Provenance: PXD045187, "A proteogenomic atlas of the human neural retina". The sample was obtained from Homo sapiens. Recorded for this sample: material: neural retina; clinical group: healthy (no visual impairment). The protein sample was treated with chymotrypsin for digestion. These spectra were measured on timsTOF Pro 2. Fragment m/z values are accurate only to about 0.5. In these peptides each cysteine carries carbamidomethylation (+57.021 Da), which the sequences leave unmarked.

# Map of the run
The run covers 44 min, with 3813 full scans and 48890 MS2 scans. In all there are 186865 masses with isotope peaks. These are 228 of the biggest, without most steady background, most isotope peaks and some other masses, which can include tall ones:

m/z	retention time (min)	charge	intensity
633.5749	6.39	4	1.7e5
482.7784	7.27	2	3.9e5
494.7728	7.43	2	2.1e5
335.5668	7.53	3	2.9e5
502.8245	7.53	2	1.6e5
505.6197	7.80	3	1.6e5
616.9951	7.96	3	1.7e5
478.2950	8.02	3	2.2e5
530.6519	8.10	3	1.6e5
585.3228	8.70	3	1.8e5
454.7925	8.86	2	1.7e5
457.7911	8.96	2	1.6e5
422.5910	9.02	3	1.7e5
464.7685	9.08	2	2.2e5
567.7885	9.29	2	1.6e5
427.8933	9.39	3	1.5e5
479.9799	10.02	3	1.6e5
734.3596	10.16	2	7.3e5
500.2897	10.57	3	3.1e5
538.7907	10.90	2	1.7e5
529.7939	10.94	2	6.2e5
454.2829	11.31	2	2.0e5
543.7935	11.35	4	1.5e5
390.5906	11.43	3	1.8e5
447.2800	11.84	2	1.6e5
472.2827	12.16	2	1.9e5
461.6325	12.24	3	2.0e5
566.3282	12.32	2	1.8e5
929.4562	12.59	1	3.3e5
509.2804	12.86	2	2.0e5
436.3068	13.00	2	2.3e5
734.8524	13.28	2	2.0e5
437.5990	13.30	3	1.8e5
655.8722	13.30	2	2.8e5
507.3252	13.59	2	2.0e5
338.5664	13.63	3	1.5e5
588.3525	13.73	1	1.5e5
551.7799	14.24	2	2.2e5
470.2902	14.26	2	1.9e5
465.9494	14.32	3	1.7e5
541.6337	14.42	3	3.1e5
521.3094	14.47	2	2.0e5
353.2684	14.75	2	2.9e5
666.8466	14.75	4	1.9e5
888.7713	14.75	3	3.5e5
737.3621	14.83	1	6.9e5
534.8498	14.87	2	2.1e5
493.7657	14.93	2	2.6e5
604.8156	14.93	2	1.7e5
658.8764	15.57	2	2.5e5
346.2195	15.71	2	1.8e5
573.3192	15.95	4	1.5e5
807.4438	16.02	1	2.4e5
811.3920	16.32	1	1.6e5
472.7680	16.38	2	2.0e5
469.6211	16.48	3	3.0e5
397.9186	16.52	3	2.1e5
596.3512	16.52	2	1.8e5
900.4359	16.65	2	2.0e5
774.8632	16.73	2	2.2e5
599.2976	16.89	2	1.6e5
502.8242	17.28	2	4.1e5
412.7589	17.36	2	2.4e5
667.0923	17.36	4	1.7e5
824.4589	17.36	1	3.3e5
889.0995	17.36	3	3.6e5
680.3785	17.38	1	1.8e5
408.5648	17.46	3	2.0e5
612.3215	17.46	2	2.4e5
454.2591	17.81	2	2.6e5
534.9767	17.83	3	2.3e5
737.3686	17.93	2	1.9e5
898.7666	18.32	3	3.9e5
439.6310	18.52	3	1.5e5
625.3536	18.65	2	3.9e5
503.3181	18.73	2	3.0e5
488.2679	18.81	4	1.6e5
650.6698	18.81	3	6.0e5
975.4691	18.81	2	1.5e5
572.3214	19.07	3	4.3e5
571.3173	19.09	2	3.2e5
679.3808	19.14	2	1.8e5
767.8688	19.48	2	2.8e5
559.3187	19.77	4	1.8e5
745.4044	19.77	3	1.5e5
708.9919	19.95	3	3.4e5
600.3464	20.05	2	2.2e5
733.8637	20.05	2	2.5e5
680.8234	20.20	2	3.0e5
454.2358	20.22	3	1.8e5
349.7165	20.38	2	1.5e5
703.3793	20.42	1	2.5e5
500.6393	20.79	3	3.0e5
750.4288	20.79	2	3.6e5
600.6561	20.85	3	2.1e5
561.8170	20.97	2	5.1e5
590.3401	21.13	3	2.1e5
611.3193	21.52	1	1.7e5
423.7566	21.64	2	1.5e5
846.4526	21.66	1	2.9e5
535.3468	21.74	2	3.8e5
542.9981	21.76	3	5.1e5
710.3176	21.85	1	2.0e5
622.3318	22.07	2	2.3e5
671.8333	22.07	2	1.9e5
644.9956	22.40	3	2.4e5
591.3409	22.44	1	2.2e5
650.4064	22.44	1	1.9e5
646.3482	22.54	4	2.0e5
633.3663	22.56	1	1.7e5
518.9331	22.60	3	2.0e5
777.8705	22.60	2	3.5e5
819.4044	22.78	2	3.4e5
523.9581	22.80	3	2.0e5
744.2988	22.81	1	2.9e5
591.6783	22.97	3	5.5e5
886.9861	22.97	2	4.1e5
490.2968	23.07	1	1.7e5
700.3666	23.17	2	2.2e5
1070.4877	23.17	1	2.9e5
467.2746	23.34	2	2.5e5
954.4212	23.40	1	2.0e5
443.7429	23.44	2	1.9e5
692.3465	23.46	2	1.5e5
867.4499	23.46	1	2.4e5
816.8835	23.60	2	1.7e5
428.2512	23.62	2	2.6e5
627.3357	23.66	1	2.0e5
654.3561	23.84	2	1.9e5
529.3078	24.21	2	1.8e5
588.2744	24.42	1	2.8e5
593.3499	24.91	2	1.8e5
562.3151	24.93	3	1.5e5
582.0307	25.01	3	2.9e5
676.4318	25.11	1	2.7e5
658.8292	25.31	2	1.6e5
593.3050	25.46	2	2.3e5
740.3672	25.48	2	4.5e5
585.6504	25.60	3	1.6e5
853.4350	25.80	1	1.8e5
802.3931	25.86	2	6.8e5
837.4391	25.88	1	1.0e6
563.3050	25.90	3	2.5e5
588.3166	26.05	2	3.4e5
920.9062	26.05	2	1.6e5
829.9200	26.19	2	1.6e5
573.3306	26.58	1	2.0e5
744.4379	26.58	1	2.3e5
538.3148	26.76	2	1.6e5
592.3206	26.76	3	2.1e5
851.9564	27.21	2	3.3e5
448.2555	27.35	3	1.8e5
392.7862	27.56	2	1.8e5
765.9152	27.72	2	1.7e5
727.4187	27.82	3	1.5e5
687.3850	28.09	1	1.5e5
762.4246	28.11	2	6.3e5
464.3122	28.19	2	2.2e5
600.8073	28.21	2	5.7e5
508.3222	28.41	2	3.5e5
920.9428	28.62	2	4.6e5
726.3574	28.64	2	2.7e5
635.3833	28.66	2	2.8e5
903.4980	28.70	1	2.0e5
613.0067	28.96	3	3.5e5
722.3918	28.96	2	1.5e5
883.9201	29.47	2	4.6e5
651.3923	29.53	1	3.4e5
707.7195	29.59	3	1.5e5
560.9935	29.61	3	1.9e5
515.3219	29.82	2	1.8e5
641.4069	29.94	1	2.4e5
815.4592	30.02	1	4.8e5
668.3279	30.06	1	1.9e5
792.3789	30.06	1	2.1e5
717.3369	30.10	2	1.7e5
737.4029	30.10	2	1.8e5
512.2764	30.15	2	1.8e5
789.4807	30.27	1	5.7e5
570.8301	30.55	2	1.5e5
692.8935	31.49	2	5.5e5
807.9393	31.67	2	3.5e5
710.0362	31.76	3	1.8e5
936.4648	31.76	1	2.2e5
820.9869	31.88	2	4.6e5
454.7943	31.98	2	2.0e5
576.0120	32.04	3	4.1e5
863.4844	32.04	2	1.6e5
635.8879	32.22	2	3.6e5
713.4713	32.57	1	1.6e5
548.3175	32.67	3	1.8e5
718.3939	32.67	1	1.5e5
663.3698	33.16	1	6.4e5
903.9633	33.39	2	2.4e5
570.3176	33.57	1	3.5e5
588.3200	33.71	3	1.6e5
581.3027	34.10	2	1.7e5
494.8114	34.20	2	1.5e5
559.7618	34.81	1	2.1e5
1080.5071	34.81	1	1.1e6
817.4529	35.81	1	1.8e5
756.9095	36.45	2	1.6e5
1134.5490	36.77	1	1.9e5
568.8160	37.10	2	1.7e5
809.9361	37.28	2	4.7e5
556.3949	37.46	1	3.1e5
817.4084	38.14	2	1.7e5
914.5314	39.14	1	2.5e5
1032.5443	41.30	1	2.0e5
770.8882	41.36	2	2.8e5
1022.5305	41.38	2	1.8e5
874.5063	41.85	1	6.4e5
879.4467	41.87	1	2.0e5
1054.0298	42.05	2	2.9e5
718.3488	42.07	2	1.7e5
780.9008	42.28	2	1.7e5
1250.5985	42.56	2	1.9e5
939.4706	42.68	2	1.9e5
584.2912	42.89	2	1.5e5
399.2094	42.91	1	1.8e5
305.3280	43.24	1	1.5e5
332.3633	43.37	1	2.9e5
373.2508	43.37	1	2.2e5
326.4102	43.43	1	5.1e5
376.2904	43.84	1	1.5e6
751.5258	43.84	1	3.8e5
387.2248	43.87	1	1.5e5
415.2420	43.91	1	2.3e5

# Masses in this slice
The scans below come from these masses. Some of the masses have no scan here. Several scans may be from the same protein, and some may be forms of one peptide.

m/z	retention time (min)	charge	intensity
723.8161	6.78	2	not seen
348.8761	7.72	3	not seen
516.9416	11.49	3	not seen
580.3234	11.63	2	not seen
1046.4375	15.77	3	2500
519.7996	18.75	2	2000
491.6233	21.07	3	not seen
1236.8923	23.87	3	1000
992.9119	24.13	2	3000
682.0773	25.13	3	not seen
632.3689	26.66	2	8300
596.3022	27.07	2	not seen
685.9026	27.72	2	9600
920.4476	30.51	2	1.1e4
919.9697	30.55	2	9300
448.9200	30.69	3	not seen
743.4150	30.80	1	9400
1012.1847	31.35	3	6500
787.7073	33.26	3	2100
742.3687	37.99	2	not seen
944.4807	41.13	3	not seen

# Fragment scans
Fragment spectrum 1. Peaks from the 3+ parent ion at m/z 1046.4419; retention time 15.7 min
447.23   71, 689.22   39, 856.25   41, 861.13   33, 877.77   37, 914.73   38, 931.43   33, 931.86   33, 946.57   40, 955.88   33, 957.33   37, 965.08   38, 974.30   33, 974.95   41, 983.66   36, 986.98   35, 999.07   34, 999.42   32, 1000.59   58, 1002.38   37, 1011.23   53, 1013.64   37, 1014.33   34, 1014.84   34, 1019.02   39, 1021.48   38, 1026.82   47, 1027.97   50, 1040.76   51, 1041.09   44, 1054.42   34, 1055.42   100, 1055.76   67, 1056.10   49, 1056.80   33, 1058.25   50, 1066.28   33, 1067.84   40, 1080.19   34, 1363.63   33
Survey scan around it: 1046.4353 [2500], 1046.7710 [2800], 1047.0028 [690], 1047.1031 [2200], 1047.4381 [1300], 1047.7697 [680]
Top hit: unknown

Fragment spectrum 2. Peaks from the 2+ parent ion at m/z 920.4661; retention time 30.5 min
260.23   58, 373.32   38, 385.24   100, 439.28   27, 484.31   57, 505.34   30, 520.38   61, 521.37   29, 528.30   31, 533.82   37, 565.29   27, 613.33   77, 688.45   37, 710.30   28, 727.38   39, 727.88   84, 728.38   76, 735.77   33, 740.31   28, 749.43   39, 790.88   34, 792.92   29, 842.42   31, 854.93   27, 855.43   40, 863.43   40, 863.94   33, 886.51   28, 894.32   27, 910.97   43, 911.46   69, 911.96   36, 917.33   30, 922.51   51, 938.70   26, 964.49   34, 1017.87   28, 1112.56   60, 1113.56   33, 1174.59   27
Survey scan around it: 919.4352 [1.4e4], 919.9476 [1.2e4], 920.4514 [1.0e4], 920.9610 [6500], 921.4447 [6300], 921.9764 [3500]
Top hit: GVVEVEN(+0.98)PEHNDFLKL
Chance of being right: 0.85
Could also be: GVVEVENPEHNDFLKL with an M+1 precursor (confidence 0.05)
Source protein: Septin-2 (SEPTIN2, Q15019)
Peak annotations (first sequence):
260.23,y2
373.32,y3
385.24,b4
484.31,b5
520.38,y4
613.33,b6
710.30,b7-18
728.38,b7
749.43,y6
790.88,b14^2
792.92,y13^2
842.42,y14^2
854.93,b15^2
886.51,y7
911.46,precursor-18^2
1112.56,y9
1113.56,y9 13C

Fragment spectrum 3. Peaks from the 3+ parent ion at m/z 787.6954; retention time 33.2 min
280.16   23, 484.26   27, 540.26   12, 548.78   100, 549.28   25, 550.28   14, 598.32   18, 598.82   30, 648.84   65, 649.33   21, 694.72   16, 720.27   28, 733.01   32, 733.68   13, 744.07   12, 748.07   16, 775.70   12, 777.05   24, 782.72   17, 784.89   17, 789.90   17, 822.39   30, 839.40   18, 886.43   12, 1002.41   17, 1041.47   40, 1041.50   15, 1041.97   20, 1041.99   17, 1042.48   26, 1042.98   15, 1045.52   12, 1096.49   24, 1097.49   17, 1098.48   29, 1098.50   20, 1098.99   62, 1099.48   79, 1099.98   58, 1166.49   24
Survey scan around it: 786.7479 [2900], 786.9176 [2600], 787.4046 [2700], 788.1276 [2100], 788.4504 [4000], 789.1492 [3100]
Top hit: ITHMQDLQEVTQDLHYENF
Chance of being right: 0.90
Source protein: Septin-2 (SEPTIN2, Q15019)
Peak annotations:
280.16,y2
484.26,b8^2
548.78,b9^2
598.32,b10^2
648.84,b11^2
694.72,b17^3
733.01,b18^3
822.39,y6
839.40,b7
886.43,b15-18^2
1041.47,b17^2
1096.49,b9
1097.49,b9 13C
1098.99,b18^2
1166.49,y9

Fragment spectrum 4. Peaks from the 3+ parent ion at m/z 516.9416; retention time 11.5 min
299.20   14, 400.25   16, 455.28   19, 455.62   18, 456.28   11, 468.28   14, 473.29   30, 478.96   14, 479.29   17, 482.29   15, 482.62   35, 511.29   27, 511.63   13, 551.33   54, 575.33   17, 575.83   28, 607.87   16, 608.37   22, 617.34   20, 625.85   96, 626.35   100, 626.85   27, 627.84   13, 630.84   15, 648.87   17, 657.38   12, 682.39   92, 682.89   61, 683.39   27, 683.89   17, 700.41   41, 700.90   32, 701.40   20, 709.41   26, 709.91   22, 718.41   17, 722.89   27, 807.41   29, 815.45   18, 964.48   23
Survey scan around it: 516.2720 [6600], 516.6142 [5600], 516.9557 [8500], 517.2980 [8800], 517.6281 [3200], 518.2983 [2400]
Top hit: NALTGKDSTRGVAKM
Chance of being right: 0.90
Source protein: Neudesin (NENF, Q9UMX5)
Peak annotations:
299.20,b3
400.25,b4
482.62,y9^2
511.29,precursor-18^3
551.33,b11^2
575.33,y11^2
625.85,y12^2
682.39,y13^2
700.41,b7 or b14^2
964.48,y9

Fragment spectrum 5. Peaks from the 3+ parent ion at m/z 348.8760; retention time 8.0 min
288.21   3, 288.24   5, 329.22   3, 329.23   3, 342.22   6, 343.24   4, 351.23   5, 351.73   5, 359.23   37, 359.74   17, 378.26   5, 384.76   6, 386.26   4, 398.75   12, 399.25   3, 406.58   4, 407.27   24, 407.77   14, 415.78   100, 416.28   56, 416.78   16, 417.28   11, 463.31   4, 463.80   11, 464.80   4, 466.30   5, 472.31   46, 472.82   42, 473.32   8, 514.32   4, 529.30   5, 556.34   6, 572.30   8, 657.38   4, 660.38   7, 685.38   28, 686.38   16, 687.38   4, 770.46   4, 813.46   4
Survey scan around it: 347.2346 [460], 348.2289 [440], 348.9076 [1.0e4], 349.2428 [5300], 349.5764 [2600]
Top hit: TLKERERL
Chance of being right: 0.99
Source protein: Septin-2 (SEPTIN2, Q15019)
Peak annotations:
288.24,y2
351.73,y5^2
399.25,y3-18
415.78,y6^2
472.31,b4 or y7^2
685.38,y5-17
686.38,y5-17 13C

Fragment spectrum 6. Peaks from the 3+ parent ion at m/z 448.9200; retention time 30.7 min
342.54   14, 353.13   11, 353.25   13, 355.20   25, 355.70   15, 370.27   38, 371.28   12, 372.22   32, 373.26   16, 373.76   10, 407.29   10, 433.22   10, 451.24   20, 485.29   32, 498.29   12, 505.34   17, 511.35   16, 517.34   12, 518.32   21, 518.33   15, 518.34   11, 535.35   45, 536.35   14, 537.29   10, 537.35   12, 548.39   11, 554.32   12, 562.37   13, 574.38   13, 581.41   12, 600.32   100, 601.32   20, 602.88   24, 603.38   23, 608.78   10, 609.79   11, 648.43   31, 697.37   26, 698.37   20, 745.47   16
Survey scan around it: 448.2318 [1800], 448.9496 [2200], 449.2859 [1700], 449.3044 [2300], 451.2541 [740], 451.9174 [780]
Top hit: NKELDPIQKLF
Chance of being right: 0.99
Source protein: ATP synthase peripheral stalk subunit F6, mitochondrial (ATP5PF, P18859)
Peak annotations:
355.20,b3-17
372.22,b3
407.29,y3
485.29,b4
517.34,y4-18
518.32,y4-17
535.35,y4
536.35,y4 13C
600.32,b5
601.32,b5 13C
648.43,y5
697.37,b6
745.47,y6

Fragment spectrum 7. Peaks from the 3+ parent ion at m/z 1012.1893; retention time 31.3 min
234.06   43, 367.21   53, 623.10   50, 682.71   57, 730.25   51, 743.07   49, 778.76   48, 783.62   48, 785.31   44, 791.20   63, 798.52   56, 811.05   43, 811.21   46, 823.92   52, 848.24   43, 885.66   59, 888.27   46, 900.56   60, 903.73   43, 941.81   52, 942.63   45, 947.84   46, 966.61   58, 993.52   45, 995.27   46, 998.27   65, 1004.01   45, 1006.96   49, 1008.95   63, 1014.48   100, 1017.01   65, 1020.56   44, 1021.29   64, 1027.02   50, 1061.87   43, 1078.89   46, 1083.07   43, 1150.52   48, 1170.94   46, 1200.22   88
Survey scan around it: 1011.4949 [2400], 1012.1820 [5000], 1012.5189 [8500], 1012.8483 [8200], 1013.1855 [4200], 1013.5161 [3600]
Top hit: no confident match

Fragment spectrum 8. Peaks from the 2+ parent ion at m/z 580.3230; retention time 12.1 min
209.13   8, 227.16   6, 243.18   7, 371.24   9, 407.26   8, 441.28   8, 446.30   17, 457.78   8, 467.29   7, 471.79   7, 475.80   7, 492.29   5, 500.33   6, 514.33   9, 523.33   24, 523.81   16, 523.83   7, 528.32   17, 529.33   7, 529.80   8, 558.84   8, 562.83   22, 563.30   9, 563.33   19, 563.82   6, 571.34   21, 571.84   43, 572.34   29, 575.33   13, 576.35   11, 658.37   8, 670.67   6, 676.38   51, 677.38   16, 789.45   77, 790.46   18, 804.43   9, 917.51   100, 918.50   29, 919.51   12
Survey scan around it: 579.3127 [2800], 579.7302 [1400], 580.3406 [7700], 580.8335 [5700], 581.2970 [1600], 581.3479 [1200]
Top hit: NKQLTEGTRL
Chance of being right: 0.99
Source protein: Myc box-dependent-interacting protein 1 (BIN1, O00499)
Peak annotations:
243.18,b2
371.24,b3
446.30,y4
467.29,b4-17
523.33,y9^2
571.34,precursor-18^2
575.33,y5
658.37,y6-18
676.38,y6
677.38,y6 13C
789.45,y7
790.46,y7 13C
917.51,y8
918.50,y8 13C

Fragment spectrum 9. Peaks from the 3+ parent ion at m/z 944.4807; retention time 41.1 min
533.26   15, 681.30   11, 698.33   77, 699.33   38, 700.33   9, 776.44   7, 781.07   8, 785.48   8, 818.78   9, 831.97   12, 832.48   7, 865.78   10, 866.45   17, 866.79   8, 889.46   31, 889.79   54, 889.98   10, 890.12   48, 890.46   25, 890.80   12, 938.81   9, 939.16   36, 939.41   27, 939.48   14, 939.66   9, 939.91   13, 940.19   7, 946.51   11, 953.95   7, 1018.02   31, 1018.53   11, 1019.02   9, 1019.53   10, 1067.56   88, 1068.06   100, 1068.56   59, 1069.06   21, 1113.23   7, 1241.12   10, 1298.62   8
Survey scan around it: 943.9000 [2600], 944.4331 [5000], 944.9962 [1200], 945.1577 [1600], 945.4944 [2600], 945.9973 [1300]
Top hit: TEEPRIRNIIQQAIDAGEVPSYNAF
Chance of being right: 0.90
Source protein: DnaJ homolog subfamily C member 9 (DNAJC9, Q8WXX5)
Peak annotations:
681.30,y6-17
698.33,y6
699.33,y6 13C
831.97,b14^2
889.46,b15^2
938.81,precursor-18^3
953.95,b17^2
1018.02,b18^2
1068.06,b19^2
1241.12,b22^2
1298.62,b23^2

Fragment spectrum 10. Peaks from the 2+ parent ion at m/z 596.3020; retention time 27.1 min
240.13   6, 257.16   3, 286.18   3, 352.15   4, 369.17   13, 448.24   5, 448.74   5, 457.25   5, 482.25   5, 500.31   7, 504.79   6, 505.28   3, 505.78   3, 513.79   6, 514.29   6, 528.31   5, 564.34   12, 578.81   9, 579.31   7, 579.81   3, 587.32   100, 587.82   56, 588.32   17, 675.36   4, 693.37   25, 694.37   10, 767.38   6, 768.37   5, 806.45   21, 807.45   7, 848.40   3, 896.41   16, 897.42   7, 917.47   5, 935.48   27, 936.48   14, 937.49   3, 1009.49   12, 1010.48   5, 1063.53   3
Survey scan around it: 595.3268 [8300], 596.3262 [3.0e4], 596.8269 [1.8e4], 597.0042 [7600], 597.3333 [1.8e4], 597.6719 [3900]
Top hit: QQELERELF
Chance of being right: 0.99
Source protein: ATP synthase peripheral stalk subunit F6, mitochondrial (ATP5PF, P18859)
Peak annotations:
240.13,b2-17
257.16,b2
369.17,b3-17
482.25,b4-17
564.34,y4
587.32,precursor-18^2
675.36,y5-18
693.37,y5
694.37,y5 13C
767.38,b6-17
806.45,y6
807.45,y6 13C
896.41,b7-17
897.42,b7-17 13C
917.47,y7-18
935.48,y7
936.48,y7 13C
1009.49,b8-17
1010.48,b8-17 13C
1063.53,y8

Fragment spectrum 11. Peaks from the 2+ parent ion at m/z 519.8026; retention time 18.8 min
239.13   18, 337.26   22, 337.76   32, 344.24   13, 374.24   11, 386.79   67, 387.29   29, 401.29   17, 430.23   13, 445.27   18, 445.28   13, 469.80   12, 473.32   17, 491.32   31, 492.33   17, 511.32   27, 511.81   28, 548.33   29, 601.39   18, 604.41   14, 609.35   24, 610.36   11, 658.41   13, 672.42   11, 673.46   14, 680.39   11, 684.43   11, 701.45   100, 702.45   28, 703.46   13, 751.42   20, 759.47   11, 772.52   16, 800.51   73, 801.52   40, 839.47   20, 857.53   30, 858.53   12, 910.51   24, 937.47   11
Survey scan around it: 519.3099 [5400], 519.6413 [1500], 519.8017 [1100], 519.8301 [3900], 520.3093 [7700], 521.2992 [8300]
Top hit: KAKYPIVGY
Chance of being right: 0.99
Source protein: Neudesin (NENF, Q9UMX5)
Peak annotations:
239.13,y2
473.32,b4-18
491.32,b4
548.33,y5
673.46,a6
684.43,b6-17
701.45,b6
702.45,b6 13C
772.52,a7
800.51,b7
801.52,b7 13C
839.47,y7
857.53,b8
858.53,b8 13C
910.51,y8

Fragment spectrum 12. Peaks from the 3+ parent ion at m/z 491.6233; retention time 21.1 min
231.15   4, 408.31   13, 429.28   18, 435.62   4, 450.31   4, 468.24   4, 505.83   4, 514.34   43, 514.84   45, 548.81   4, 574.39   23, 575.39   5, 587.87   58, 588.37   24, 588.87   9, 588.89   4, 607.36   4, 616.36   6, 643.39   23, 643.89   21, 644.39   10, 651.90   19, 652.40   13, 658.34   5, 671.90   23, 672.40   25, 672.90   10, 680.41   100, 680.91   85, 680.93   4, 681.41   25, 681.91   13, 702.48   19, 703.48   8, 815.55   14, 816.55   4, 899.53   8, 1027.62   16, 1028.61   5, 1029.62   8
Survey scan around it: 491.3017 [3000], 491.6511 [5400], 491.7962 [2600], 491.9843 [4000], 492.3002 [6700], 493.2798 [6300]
Top hit: LGQFPDIKSRIAK
Chance of being right: 0.99
Source protein: Myc box-dependent-interacting protein 1 (BIN1, O00499)
Peak annotations:
408.31,y7^2
450.31,b8^2
514.34,y9^2
574.39,y5
575.39,y5 13C
587.87,y10^2
651.90,y11^2
658.34,b6
680.41,y12^2
702.48,y6
703.48,y6 13C
815.55,y7
816.55,y7 13C
899.53,b8
1027.62,y9
1028.61,y9 13C

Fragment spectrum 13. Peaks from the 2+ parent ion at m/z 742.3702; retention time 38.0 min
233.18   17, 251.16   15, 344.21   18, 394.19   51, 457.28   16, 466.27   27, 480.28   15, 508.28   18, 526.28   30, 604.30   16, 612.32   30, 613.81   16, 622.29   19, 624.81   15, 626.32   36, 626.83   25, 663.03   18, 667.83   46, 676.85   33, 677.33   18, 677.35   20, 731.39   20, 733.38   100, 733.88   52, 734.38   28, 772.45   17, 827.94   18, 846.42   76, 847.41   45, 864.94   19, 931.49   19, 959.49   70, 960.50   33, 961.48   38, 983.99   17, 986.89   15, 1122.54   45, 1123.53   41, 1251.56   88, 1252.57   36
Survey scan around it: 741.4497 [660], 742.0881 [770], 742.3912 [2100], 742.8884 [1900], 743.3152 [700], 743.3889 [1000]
Top hit: KLDTLCDLYETL
Chance of being right: 0.99
Source protein: Eukaryotic initiation factor 4A-II (EIF4A2, Q14240) (or a close relative)
Peak annotations:
233.18,y2
344.21,y3-18
480.28,b8^2
508.28,y4-17
626.32,b10^2
676.85,b11^2
731.39,b6
733.38,precursor-18^2
846.42,b7
847.41,b7 13C
931.49,a8
959.49,b8
960.50,b8 13C
1122.54,b9
1123.53,b9 13C
1251.56,b10
1252.57,b10 13C

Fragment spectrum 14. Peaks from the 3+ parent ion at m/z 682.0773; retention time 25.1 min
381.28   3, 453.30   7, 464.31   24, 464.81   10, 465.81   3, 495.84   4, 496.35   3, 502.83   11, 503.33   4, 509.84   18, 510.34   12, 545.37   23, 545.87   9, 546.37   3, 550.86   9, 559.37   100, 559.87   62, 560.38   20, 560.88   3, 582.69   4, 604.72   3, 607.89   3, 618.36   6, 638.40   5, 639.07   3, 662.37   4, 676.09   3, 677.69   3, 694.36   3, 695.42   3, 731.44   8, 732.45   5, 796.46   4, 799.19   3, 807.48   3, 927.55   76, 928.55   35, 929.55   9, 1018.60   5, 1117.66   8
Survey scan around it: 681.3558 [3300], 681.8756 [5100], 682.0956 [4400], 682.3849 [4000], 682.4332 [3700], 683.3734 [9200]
Top hit: KAIHNKVNIVPVIAKADTL
Chance of being right: 0.90
Source protein: Septin-2 (SEPTIN2, Q15019)
Peak annotations:
453.30,b8^2
464.31,y9^2
509.84,b9^2
559.37,b10^2
607.89,b11^2
618.36,y6
731.44,y7
927.55,y9
928.55,y9 13C
1018.60,b9
1117.66,b10

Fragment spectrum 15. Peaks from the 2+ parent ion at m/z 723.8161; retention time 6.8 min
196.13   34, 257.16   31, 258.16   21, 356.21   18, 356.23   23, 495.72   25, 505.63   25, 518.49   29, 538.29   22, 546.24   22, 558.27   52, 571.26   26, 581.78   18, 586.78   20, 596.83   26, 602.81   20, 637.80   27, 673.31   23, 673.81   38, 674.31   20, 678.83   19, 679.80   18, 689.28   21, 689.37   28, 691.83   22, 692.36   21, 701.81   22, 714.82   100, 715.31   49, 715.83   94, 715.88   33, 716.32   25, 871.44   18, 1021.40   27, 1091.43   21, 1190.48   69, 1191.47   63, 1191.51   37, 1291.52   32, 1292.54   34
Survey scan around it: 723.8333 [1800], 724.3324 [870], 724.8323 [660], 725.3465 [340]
Top hit: TTECENREAVTH
Chance of being right: 0.99
Source protein: Eukaryotic translation initiation factor 4E (EIF4E, P06730)
Peak annotations:
257.16,y2
356.23,y3
538.29,y5-18
546.24,b9^2
558.27,y9^2
673.31,y11^2
714.82,precursor-18^2
1091.43,b9
1190.48,b10
1191.47,b10 13C
1291.52,b11

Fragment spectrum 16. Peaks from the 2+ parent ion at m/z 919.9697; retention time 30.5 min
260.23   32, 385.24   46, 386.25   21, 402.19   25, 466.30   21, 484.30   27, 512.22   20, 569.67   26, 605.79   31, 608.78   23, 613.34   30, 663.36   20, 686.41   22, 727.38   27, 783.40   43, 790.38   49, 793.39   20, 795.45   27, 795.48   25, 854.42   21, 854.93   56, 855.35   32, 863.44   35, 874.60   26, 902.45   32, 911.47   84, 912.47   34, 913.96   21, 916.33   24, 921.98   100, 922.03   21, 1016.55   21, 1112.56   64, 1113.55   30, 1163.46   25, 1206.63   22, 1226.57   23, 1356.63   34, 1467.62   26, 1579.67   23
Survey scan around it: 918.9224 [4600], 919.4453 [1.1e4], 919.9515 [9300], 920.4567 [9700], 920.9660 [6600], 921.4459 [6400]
Against scan 2, this peptide measures about 0.99 Da lighter. Recurring here: scan 2's b4, b5, b6, b14^2, y2 and y9.
Top hit: GVVEVENPEHNDFLKL
Chance of being right: 0.90
Source protein: Septin-2 (SEPTIN2, Q15019)
Peak annotations:
260.23,y2
385.24,b4
466.30,b5-18
484.30,b5
613.34,b6
727.38,b7
790.38,b14^2
854.42,b15^2
1112.56,y9
1113.55,y9 13C
1226.57,y10
1579.67,b14

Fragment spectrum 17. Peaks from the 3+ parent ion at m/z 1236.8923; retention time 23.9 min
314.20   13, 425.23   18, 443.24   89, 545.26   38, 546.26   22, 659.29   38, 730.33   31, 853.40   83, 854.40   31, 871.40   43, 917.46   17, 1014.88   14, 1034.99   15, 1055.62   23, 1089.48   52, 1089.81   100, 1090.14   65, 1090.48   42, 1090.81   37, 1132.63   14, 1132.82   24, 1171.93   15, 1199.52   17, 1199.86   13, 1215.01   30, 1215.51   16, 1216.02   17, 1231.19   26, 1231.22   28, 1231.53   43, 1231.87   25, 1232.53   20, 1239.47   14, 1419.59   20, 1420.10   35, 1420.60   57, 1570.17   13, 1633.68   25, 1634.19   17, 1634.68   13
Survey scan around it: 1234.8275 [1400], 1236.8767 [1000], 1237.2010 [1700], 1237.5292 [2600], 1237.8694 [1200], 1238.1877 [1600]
Top hit: (+42.01)-ATVEPETTPTPNPPTTEEEKTESNQEVANPEHY
Chance of being right: 0.60
Source protein: Eukaryotic translation initiation factor 4E (EIF4E, P06730), if the peptide is right
Peak annotations:
314.20,b3
425.23,b4-18
443.24,b4
545.26,y4
659.29,y5
730.33,y6
853.40,b8-18
854.40,b8-18 13C
871.40,b8
1089.81,y29^3
1132.82,y30^3
1199.52,y32^3
1215.01,y21^2
1231.22,precursor-18^3
1420.10,y25^2
1633.68,y29^2

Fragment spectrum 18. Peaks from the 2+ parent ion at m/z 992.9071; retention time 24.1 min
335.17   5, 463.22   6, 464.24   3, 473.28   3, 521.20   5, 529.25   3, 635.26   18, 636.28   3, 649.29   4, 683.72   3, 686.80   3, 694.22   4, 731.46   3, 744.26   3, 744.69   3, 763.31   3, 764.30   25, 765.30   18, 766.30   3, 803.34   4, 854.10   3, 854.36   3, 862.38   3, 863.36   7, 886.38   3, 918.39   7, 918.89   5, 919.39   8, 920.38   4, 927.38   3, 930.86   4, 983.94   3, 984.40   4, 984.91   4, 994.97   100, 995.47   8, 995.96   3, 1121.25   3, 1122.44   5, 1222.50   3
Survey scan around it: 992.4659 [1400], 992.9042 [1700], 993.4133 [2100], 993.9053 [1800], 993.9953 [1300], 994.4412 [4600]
Top hit: MEEMKNVEMVEGDQGQM
Chance of being right: 0.99
Source protein: Hexokinase-1 (HK1, P19367)
Peak annotations:
335.17,y3
463.22,y4
521.20,b4
635.26,y6
636.28,y6 13C
649.29,b5
763.31,b6
764.30,y7
862.38,b7
863.36,y8
927.38,y16^2
983.94,precursor-18^2
1122.44,b9
1222.50,y11

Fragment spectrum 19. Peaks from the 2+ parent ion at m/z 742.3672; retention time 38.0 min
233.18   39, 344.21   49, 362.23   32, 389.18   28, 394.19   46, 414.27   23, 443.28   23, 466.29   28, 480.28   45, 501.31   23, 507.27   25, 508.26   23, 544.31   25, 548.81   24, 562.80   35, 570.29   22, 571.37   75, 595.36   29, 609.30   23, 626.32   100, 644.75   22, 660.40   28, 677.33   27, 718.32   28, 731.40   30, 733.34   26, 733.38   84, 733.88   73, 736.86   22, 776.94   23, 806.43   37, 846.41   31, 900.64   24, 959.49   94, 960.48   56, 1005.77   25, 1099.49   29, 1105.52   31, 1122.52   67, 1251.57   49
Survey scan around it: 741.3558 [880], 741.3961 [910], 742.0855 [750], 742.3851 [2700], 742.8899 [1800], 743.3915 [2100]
The same precursor as scan 13 and at about the same time. Recurring here: that scan's b6, b7, b8, b8^2, b9, b10, b10^2 and y2.
Top hit: KLDTLCDLYETL
Chance of being right: 0.99
Source protein: Eukaryotic initiation factor 4A-II (EIF4A2, Q14240) (or a close relative)
Peak annotations:
233.18,y2
344.21,y3-18
362.23,y3
480.28,b8^2
507.27,y4-18
571.37,b5
626.32,b10^2
731.40,b6
733.38,precursor-18^2
846.41,b7
959.49,b8
960.48,b8 13C
1105.52,b9-17
1122.52,b9
1251.57,b10

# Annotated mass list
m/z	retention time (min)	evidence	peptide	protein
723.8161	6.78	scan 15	TTECENREAVTH	EIF4E
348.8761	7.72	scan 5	TLKERERL	SEPTIN2
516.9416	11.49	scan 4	NALTGKDSTRGVAKM	NENF
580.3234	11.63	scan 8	NKQLTEGTRL	BIN1
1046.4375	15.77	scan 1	no label	-
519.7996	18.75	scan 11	KAKYPIVGY	NENF
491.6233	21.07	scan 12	LGQFPDIKSRIAK	BIN1
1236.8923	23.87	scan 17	(+42.01)-ATVEPETTPTPNPPTTEEEKTESNQEVANPEHY (uncertain)	EIF4E, if the peptide is right
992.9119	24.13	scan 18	MEEMKNVEMVEGDQGQM	HK1
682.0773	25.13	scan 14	KAIHNKVNIVPVIAKADTL	SEPTIN2
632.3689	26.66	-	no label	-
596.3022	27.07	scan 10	QQELERELF	ATP5PF
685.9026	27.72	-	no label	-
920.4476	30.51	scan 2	GVVEVEN(+0.98)PEHNDFLKL	SEPTIN2
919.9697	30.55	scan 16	GVVEVENPEHNDFLKL	SEPTIN2
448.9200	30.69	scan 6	NKELDPIQKLF	ATP5PF
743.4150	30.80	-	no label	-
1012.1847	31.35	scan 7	no label	-
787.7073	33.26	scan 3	ITHMQDLQEVTQDLHYENF	SEPTIN2
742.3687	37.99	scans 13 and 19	KLDTLCDLYETL	EIF4A2 (or a close relative)
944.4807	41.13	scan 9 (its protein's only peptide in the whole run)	TEEPRIRNIIQQAIDAGEVPSYNAF	DNAJC9 (rests on one peptide)

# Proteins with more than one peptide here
- Scans 2, 3, 5, 14 and 16: 4 peptides of Septin-2 (SEPTIN2, Q15019). These scans cover residues 169-195, 261-276 and 281-299 of its 361 residues.
- Scans 4 and 11: 2 peptides of Neudesin (NENF, Q9UMX5). These scans cover residues 89-103 and 134-142 of its 172 residues.
- Scans 6 and 10: 2 peptides of ATP synthase peripheral stalk subunit F6, mitochondrial (ATP5PF, P18859). These scans cover residues 33-43 and 68-76 of its 108 residues.
- Scans 8 and 12: 2 peptides of Myc box-dependent-interacting protein 1 (BIN1, O00499). These scans cover residues 52-61 and 130-142 of its 593 residues.